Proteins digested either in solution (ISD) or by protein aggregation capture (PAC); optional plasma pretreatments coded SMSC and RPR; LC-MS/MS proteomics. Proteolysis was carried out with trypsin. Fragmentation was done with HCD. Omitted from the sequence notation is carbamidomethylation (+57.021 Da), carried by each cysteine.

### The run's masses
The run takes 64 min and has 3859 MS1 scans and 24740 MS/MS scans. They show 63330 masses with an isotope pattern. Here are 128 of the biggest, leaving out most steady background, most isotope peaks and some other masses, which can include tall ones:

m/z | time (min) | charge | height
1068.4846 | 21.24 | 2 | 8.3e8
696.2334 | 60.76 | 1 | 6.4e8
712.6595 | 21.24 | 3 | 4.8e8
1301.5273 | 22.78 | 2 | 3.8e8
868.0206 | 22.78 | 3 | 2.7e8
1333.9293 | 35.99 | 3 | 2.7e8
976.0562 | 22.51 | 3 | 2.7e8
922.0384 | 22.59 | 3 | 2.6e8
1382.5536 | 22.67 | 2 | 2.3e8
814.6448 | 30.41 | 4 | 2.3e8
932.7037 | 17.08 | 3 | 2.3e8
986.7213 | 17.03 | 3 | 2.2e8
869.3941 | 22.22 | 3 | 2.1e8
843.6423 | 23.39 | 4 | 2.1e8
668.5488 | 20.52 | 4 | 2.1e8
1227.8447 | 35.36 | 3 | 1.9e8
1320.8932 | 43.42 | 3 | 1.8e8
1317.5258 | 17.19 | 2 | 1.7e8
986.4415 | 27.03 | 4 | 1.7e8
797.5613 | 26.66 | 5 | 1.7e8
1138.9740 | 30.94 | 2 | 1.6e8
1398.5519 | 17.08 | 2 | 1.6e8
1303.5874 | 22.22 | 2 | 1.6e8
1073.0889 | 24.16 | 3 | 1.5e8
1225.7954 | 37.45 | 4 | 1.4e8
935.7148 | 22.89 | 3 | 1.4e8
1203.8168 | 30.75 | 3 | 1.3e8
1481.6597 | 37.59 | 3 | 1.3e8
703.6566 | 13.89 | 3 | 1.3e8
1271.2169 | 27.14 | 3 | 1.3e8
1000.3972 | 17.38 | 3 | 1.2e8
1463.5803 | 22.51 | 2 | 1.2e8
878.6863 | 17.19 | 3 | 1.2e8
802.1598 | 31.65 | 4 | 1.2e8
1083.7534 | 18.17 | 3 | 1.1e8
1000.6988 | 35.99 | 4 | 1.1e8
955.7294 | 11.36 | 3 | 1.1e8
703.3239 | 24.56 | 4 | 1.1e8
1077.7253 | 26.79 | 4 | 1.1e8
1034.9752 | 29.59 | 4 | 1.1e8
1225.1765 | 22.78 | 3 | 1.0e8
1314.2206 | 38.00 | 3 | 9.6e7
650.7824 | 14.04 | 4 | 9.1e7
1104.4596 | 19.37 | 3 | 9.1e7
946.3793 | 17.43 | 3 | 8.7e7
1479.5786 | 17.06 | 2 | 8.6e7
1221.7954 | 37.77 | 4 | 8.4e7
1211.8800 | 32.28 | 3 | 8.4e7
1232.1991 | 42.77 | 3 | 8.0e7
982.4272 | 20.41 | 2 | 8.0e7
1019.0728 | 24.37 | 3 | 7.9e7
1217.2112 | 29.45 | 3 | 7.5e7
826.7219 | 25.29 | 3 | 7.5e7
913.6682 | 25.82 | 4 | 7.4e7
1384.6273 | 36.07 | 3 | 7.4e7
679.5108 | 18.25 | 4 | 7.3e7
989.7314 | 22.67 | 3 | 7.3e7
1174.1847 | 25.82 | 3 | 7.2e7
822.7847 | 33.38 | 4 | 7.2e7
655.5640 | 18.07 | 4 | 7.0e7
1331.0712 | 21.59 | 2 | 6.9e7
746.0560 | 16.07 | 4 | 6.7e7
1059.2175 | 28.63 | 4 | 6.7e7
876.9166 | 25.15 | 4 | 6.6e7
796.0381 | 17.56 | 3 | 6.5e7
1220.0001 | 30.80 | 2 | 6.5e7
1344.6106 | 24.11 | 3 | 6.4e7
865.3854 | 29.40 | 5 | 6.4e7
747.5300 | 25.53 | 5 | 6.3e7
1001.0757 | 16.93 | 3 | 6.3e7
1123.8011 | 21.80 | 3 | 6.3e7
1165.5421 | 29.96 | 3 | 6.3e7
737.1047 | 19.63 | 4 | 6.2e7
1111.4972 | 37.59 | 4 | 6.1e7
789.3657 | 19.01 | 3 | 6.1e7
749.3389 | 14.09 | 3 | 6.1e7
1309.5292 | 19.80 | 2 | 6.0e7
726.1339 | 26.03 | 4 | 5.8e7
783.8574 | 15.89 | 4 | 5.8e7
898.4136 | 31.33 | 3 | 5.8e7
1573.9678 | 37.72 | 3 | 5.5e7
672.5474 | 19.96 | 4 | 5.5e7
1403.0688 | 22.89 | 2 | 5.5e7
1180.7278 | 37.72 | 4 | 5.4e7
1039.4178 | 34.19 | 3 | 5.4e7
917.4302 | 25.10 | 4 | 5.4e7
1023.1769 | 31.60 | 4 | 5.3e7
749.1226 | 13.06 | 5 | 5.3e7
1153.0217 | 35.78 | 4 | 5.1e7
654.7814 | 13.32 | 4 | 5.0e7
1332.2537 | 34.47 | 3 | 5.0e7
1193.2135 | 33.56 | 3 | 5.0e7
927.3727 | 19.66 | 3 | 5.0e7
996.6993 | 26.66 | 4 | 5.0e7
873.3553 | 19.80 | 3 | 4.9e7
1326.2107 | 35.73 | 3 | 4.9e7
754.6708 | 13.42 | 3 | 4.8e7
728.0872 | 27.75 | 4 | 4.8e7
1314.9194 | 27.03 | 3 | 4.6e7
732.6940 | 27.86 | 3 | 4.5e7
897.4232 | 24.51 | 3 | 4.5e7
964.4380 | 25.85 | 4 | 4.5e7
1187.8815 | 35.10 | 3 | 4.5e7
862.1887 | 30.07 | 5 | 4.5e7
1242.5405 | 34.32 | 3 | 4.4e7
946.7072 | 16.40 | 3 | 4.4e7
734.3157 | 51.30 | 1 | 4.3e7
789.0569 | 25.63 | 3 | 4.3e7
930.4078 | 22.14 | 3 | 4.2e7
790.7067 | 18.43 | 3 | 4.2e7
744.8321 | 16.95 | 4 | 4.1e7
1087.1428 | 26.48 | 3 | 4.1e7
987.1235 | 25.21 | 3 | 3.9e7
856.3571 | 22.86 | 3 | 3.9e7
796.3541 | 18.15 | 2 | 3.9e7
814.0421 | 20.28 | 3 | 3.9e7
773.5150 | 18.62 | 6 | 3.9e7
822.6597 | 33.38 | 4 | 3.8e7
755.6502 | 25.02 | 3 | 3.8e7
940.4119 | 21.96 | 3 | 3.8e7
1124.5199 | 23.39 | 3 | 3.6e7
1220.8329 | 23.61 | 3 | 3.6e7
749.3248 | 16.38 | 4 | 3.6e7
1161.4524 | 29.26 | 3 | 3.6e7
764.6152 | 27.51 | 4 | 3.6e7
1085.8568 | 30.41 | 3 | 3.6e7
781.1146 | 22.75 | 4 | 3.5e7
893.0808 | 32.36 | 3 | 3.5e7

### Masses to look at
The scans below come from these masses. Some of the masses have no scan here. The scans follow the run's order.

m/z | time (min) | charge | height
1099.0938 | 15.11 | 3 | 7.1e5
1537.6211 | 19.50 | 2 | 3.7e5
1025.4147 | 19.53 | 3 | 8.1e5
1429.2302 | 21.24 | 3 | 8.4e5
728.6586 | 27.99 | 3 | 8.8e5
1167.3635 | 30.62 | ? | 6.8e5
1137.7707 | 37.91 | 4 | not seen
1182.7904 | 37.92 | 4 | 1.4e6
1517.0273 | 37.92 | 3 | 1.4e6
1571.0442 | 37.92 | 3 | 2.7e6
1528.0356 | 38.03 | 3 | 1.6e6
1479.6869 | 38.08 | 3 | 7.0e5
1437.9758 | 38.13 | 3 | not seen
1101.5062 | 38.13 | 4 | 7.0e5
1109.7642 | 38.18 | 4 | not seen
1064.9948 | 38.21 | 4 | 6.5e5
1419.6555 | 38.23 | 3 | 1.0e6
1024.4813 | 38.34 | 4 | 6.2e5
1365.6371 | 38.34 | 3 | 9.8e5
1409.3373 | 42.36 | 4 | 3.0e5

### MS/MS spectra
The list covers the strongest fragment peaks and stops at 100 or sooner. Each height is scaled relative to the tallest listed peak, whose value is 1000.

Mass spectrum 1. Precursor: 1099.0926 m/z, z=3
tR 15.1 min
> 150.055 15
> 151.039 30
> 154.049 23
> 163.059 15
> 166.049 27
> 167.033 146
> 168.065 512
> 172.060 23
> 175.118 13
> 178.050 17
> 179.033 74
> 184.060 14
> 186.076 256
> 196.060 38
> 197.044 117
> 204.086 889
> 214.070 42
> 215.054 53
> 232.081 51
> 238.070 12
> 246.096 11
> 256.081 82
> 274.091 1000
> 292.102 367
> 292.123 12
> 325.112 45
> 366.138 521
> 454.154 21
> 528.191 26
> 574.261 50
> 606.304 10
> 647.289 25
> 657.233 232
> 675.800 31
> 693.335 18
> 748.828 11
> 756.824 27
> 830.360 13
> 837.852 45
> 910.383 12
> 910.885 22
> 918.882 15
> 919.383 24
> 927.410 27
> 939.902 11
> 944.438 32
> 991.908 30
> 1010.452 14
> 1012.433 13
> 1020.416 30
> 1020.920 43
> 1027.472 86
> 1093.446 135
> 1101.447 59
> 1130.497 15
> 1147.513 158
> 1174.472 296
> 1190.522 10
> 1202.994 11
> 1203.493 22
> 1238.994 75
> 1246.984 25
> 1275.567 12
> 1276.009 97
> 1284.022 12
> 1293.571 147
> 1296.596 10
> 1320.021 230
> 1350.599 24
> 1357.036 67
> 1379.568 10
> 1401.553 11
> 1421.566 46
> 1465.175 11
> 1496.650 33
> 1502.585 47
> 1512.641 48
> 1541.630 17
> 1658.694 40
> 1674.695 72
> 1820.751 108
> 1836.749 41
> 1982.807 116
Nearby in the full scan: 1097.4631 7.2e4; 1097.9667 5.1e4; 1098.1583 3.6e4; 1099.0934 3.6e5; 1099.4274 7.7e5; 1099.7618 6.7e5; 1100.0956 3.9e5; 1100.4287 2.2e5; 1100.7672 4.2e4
Sequences that fit:
- HN(HexNAc4Hex5Fuc1NeuAc2)STGCLR, probability 90%
Peak labels:
y1: 175.118
y5: 606.304
y6: 693.335
ox HexNAc-2H2O: 168.065
ox HexNAc-H2O: 186.076
ox HexNAc: 204.086
ox NeuAc-H2O: 274.091
ox NeuAc: 292.102
ox HexHexNAc: 366.138
ox Hex2HexNAc: 528.191
Y1^2: 574.261
Y1+Fuc^2: 647.289
ox HexHexNAcNeuAc: 657.233
Y2^2: 675.800
Y2+Fuc^2: 748.828
Y3^2: 756.824
Y4^2: 837.852
Y5^2: 918.882
Y0: 944.438
Y1: 1147.513
Y1+Fuc: 1293.571
Y2: 1350.599
Y2+Fuc: 1496.650
Y3: 1512.641
Y4: 1674.695
Y5: 1836.749
Y5^2+i: 919.383

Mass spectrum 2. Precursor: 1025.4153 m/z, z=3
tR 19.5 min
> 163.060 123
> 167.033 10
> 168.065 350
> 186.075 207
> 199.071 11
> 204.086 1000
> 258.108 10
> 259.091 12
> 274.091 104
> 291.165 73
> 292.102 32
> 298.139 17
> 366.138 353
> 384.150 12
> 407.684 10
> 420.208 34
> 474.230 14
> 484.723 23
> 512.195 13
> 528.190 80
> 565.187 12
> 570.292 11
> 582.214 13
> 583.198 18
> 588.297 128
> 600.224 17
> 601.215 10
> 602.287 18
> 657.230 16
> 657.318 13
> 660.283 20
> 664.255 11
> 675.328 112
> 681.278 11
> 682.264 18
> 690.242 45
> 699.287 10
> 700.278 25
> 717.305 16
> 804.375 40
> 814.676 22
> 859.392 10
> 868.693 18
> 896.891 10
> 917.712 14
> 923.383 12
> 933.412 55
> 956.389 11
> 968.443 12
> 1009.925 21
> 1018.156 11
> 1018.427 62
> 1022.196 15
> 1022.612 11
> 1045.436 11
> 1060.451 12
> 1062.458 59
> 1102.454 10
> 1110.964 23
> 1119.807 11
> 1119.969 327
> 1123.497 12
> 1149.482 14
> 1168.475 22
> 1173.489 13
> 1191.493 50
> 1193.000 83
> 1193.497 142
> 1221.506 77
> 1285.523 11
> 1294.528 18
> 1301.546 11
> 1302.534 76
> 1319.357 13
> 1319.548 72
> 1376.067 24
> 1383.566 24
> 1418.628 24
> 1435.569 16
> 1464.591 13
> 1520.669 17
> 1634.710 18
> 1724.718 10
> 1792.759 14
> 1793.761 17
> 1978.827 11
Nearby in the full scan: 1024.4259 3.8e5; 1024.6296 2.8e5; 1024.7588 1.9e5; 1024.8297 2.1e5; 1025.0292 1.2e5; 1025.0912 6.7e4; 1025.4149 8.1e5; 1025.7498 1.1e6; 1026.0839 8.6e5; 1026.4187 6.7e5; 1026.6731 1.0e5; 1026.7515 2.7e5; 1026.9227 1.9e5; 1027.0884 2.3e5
Sequences that fit:
- ENGTDTVQEEEESPAEGSK, glycosylated (about 1038 Da of glycan, composition uncertain), probability 90%
Peak labels:
y3: 291.165
y4: 420.208
y6: 588.297
y7: 675.328
y8: 804.375
y9: 933.412
y10: 1062.458
y11: 1191.493
y12: 1319.548
y12^2: 660.283
y13: 1418.628
y15: 1634.710
y17: 1792.759
y17^2: 896.891
b7: 717.305
y6-18: 570.292
y7-18: 657.318
y10-17: 1045.436
y11-18: 1173.489
y12-18: 1301.546
y12-17: 1302.534
b4-18: 384.150
b6-18: 600.224
b6-17: 601.215
b7-18: 699.287
b7-17: 700.278
b9-18: 956.389
ox HexNAc-2H2O: 168.065
ox HexNAc-H2O: 186.075
ox HexNAc: 204.086
ox HexHexNAc: 366.138
ox HexHexNAcFuc: 512.195
ox Hex2HexNAc: 528.190
Y2^3: 814.676
Y3^3: 868.693
Y0^2: 1018.427
Y1^2: 1119.969
Y1+Fuc^2: 1193.000
Y2^2: 1221.506
Y2+Fuc^2: 1294.528
Y4^2: 1383.566
Y5^2: 1464.591
QE internal: 258.108
EE internal: 259.091
PAE internal: 298.139
Y1+Fuc^2+i: 1193.497
y17+i: 1793.761

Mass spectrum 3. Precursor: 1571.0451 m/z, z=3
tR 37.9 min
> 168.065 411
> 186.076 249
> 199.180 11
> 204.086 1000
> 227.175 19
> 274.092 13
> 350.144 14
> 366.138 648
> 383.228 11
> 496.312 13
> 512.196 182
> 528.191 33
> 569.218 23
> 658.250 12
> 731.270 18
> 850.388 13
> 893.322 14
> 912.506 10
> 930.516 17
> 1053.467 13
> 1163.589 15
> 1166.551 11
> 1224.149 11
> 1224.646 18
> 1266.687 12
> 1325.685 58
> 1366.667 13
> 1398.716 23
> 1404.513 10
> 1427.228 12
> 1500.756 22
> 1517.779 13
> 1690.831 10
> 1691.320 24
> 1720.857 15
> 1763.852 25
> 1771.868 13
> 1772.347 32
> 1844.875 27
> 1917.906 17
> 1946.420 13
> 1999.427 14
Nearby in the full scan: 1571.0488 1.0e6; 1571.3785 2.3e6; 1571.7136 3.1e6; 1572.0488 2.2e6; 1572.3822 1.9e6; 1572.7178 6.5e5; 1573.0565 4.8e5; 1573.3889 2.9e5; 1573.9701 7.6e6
Sequences that fit: unassigned

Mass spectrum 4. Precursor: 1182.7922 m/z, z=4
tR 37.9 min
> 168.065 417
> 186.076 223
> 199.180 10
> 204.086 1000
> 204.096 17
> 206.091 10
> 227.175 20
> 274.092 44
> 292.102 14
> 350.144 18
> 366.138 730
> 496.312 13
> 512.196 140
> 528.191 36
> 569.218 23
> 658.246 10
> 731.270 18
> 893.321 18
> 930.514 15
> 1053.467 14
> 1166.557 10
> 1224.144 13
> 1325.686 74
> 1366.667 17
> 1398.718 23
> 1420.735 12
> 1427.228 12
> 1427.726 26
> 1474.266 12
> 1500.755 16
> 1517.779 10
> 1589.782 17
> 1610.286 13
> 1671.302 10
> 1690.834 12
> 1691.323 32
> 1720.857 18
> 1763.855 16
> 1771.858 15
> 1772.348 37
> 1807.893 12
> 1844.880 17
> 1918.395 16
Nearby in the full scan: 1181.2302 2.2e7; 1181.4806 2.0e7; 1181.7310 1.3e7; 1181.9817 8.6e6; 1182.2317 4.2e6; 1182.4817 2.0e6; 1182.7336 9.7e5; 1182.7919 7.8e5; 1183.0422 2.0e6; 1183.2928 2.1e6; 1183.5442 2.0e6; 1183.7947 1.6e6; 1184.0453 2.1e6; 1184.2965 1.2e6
Sequences that fit: unassigned

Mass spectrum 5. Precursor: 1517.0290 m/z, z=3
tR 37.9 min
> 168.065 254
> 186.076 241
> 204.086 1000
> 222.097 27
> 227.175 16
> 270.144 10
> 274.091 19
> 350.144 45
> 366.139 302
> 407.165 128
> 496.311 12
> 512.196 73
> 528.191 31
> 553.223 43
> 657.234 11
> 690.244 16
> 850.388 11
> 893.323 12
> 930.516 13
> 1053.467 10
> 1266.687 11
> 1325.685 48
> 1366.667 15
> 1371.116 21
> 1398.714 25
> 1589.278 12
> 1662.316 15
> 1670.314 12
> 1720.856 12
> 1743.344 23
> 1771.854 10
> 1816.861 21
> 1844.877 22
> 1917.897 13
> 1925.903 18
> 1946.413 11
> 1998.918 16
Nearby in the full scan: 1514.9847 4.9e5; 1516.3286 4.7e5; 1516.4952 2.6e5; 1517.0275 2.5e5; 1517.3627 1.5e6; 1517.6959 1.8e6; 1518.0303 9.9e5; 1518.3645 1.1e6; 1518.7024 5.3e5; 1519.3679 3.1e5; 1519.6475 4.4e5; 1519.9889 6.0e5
Sequences that fit: unassigned

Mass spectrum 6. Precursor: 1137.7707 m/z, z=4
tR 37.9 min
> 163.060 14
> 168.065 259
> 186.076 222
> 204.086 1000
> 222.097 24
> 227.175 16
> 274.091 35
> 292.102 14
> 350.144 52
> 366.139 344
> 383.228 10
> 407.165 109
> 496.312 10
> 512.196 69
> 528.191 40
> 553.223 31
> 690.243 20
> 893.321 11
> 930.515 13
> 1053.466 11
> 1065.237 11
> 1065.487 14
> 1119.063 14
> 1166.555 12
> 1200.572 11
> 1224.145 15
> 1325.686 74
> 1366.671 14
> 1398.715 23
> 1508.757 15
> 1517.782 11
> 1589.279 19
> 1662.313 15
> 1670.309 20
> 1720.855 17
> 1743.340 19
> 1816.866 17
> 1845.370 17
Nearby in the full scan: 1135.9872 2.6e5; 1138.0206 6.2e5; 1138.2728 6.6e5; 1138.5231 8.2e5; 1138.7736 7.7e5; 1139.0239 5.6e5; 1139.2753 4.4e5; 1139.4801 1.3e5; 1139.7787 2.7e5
Sequences that fit: no reliable match

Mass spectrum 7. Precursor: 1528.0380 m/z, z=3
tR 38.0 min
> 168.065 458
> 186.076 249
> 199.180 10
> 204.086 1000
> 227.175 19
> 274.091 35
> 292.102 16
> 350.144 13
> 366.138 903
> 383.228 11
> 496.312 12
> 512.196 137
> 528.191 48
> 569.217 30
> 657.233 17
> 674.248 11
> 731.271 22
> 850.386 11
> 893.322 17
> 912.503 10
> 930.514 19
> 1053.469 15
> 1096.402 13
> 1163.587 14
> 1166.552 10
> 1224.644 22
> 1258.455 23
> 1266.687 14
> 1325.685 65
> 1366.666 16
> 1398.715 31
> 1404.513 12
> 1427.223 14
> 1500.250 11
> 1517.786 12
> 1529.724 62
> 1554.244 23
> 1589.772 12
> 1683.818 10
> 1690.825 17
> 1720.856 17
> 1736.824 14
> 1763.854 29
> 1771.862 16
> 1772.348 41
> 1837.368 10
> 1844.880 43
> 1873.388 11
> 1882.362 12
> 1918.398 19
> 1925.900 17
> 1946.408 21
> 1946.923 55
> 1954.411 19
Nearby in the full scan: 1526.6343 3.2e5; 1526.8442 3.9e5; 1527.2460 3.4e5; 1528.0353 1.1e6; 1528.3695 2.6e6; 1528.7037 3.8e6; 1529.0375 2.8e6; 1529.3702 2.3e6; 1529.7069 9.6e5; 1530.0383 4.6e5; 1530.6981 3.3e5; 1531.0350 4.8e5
Sequences that fit: unassigned

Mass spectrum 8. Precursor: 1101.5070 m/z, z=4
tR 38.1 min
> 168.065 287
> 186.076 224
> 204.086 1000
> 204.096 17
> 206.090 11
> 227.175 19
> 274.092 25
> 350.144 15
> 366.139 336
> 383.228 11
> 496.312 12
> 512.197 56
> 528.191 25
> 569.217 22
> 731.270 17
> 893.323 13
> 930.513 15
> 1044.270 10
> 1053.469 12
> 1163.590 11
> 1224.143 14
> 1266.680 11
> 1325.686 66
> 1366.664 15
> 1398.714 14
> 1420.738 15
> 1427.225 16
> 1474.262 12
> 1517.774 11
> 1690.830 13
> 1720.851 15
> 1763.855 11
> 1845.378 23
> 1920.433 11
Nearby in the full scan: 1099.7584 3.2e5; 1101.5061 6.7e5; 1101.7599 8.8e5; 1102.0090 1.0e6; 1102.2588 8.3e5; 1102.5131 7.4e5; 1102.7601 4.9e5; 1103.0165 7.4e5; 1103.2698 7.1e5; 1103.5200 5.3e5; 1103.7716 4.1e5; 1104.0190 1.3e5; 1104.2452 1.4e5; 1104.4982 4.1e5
Sequences that fit: not identified

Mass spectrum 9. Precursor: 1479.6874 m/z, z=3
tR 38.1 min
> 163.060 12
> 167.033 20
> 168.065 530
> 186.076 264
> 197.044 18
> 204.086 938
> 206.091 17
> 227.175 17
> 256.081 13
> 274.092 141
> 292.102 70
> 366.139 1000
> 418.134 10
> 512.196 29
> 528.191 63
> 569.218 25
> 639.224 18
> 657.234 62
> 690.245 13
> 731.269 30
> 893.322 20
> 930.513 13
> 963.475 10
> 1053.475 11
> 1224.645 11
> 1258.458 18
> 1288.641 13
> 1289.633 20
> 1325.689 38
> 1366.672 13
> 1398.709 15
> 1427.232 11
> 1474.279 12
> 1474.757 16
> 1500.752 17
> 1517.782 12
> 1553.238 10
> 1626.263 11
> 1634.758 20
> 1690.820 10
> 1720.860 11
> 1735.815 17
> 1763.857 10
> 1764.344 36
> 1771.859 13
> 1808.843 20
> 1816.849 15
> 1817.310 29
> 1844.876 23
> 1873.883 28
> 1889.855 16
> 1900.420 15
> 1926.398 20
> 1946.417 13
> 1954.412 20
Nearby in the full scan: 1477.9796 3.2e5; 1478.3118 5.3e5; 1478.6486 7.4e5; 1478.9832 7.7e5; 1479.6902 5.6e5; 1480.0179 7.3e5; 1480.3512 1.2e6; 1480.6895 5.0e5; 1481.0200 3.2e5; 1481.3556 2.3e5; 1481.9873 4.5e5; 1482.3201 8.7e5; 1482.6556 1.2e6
Sequences that fit: no confident match

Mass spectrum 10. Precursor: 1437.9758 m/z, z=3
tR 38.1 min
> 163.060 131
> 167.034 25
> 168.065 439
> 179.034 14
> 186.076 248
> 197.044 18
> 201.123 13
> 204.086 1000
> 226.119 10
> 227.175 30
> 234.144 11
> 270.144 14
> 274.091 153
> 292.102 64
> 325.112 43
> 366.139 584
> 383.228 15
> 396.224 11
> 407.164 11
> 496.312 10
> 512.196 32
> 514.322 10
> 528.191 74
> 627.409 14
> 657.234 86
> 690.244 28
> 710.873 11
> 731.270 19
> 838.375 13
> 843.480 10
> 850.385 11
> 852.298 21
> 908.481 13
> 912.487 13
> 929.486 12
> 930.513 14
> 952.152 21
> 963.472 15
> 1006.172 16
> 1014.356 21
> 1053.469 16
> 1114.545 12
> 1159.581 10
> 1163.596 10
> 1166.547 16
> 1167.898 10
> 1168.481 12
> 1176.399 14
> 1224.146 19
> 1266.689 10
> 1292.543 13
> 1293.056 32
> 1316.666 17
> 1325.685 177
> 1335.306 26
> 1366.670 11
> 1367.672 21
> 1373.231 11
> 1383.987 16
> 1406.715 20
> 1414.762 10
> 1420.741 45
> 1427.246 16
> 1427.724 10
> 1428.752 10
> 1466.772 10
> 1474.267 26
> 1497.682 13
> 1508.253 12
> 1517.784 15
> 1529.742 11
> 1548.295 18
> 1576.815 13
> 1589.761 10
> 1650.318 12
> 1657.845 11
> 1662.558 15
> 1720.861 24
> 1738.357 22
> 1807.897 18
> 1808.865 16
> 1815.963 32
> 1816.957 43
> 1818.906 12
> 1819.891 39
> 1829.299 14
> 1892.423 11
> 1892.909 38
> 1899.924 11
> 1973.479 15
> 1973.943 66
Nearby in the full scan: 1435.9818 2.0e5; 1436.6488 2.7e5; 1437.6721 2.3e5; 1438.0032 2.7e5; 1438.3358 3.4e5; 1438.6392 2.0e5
Sequences that fit:
- LLISSLSESPASVSILSQADNTSK carrying about 1865 Da of N-glycan of unsettled composition, probability 90%
Peak labels:
y2: 234.144
y8: 850.385
y9: 963.472
y11: 1163.596
y14: 1420.741
y14^2: 710.873
y15: 1517.784
b2: 227.175
b5: 514.322
b6: 627.409
b8: 843.480
b9: 930.513
b5-18: 496.312
b13-18: 1266.689
ox HexNAc-2H2O: 168.065
ox HexNAc-H2O: 186.076
ox HexNAc: 204.086
ox HexHexNAc: 366.139
ox Hex2HexNAc: 528.191
Y0^2: 1224.146
Y1^2: 1325.685
Y2^2: 1427.246
Y3^2: 1508.253
IS internal: 201.123

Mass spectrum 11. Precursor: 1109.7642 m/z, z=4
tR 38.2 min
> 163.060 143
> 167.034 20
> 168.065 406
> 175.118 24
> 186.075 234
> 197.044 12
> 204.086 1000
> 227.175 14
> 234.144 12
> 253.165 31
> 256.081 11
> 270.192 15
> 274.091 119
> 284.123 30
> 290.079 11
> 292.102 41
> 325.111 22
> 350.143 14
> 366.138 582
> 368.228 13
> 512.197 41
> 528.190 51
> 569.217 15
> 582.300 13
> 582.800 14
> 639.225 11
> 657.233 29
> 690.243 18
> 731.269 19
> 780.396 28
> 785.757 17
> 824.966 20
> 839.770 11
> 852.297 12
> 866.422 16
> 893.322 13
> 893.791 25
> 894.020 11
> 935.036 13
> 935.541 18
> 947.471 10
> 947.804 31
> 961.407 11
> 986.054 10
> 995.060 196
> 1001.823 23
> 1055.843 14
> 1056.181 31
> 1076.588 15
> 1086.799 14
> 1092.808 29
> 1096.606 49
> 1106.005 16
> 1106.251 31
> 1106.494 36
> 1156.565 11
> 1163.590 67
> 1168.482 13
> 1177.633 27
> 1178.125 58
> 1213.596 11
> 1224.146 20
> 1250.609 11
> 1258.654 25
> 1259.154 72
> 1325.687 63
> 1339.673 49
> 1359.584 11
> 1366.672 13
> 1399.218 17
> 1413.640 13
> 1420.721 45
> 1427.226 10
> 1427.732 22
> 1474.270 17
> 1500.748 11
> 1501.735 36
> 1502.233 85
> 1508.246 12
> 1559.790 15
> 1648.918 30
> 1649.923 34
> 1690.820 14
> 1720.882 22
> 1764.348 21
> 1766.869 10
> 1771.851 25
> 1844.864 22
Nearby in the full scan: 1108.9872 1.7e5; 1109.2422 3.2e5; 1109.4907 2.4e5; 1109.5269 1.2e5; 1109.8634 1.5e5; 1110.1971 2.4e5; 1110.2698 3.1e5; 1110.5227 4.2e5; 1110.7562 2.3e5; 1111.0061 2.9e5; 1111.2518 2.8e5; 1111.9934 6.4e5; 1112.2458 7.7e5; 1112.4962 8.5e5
Sequences that fit: unknown

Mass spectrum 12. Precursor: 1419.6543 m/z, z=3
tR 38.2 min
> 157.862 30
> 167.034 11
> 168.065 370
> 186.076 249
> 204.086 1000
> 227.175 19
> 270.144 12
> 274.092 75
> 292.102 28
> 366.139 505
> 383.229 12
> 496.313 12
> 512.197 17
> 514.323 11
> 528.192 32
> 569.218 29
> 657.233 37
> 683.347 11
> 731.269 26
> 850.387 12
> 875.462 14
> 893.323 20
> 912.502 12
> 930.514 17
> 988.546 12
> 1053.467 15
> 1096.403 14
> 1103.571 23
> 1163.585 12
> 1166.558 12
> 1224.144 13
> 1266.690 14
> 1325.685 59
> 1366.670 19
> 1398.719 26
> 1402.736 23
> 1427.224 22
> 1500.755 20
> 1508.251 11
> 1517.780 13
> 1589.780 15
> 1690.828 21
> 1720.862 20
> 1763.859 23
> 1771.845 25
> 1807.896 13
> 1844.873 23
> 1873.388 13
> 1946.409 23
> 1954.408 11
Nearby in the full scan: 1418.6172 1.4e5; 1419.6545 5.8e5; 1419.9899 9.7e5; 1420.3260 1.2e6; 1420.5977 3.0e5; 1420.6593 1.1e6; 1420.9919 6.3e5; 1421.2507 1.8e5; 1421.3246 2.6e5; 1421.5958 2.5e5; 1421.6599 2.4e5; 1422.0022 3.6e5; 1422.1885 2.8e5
Sequences that fit:
- LLISSLSESPASVSILSQADNTSK with an N-glycan of about 1810 Da, composition not settled, probability 90%
Peak labels:
y8: 850.387
y11: 1163.585
y15: 1517.780
b2: 227.175
b5: 514.323
b9: 930.514
y15-17: 1500.755
b5-18: 496.313
b9-18: 912.502
b13-18: 1266.690
ox HexNAc-2H2O: 168.065
ox HexNAc-H2O: 186.076
ox HexNAc: 204.086
ox HexHexNAc: 366.139
ox HexHexNAcFuc: 512.197
ox Hex2HexNAc: 528.192
Y0^2: 1224.144
Y1^2: 1325.685
Y1+Fuc^2: 1398.719
Y2^2: 1427.224
Y3^2: 1508.251

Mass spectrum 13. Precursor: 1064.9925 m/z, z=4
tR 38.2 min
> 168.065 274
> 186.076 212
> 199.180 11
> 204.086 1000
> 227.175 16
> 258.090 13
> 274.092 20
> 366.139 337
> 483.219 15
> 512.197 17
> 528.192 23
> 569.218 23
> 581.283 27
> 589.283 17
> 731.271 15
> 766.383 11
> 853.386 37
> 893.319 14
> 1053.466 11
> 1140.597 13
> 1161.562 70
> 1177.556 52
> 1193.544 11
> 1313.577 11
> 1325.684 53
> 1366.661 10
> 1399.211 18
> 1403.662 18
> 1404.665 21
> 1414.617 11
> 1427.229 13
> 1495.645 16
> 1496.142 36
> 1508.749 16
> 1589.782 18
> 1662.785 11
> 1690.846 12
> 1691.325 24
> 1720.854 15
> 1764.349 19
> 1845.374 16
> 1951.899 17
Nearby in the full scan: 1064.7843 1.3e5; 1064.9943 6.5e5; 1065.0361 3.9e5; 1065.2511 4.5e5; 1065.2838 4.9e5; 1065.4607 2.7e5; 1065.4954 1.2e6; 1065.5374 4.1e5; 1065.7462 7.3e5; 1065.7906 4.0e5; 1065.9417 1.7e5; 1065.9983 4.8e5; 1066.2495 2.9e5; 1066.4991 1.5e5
Sequences that fit: unknown

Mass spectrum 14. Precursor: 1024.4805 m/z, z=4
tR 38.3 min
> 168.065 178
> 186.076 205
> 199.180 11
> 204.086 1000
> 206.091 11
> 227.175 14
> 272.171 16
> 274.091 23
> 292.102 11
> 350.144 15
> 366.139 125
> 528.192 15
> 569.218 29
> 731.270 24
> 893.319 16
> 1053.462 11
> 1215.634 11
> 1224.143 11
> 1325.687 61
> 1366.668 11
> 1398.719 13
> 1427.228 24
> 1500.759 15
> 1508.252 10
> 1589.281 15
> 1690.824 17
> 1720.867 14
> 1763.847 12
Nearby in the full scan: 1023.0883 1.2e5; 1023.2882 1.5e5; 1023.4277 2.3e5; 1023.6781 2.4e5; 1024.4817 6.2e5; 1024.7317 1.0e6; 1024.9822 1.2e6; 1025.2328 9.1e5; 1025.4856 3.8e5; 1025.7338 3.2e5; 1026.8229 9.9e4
Sequences that fit: unidentified

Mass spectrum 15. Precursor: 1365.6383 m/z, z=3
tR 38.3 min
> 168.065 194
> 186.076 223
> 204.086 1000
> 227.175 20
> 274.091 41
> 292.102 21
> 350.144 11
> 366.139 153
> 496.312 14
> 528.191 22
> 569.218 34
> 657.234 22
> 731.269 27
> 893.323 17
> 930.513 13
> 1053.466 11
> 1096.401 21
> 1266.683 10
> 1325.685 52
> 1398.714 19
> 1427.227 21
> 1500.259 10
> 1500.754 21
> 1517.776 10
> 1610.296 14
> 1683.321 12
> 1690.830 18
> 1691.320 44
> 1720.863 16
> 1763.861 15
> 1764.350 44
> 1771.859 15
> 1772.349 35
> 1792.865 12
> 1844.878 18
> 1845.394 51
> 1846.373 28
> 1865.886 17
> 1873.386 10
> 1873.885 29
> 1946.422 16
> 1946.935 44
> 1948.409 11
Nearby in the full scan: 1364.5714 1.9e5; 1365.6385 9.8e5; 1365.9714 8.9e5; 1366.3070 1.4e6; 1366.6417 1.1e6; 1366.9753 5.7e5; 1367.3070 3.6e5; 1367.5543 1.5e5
Sequences that fit: unassigned

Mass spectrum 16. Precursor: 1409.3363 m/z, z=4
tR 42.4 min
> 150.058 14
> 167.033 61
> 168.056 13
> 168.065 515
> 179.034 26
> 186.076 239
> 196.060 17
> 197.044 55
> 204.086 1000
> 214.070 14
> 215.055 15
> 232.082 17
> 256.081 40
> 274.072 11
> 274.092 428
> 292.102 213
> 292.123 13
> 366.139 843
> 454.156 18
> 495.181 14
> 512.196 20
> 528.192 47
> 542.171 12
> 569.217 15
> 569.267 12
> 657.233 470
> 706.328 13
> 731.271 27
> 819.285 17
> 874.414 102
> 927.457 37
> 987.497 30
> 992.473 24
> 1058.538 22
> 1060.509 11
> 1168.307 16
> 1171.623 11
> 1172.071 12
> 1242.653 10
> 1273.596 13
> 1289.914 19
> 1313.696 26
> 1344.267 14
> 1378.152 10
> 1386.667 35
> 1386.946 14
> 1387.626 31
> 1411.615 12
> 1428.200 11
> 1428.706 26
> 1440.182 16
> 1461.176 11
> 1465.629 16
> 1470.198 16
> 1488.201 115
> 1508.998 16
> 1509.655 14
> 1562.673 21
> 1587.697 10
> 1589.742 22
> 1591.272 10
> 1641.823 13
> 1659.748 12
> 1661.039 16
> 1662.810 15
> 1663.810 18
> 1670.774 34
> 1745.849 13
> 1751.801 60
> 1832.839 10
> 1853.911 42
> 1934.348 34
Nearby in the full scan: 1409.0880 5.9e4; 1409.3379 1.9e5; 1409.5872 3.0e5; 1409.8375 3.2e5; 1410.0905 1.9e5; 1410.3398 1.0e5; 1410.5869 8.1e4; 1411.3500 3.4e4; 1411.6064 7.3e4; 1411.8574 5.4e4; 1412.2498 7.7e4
Sequences that fit:
- NISDGFDGIPDNVDAALALPAHSYSGR with an N-glycan of about 2862 Da, composition not settled, probability 90%
Peak labels:
y5: 569.267
y6: 706.328
y8: 874.414
y9: 987.497
y10: 1058.538
y11: 1171.623
y12: 1242.653
y13: 1313.696
y14: 1428.706
y16: 1641.823
y18: 1853.911
y18^2: 927.457
y23^2: 1172.071
ox HexNAc-2H2O: 168.065
ox HexNAc-H2O: 186.076
ox HexNAc: 204.086
ox NeuAc-H2O: 274.092
ox NeuAc: 292.102
ox HexHexNAc: 366.139
ox HexHexNAcFuc: 512.196
ox Hex2HexNAc: 528.192
ox HexHexNAcNeuAc: 657.233
Y1^3: 992.473
Y0^2: 1386.667
Y1^2: 1488.201
Y2^2: 1589.742
Y3^2: 1670.774
Y4^2: 1751.801
Y5^2: 1832.839

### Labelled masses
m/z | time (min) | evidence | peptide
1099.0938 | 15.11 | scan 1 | HN(HexNAc4Hex5Fuc1NeuAc2)STGCLR
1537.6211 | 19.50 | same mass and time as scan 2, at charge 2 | ENGTDTVQEEEESPAEGSK carrying about 1038 Da of N-glycan of unsettled composition
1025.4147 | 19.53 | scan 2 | ENGTDTVQEEEESPAEGSK carrying about 1038 Da of N-glycan of unsettled composition
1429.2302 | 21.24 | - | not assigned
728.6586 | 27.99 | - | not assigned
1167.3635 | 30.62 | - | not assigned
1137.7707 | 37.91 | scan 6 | not assigned
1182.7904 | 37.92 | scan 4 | not assigned
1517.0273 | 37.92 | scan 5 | not assigned
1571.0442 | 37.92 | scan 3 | not assigned
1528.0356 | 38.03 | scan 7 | not assigned
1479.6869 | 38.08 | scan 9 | not assigned
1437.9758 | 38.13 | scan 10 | LLISSLSESPASVSILSQADNTSK carrying about 1865 Da of N-glycan of unsettled composition
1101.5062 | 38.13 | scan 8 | not assigned
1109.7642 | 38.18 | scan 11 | not assigned
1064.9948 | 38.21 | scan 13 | not assigned
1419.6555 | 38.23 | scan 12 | LLISSLSESPASVSILSQADNTSK plus an N-glycan near 1810 Da; its composition is open
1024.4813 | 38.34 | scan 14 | not assigned
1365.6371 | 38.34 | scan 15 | not assigned
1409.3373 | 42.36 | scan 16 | NISDGFDGIPDNVDAALALPAHSYSGR carrying about 2862 Da of N-glycan of unsettled composition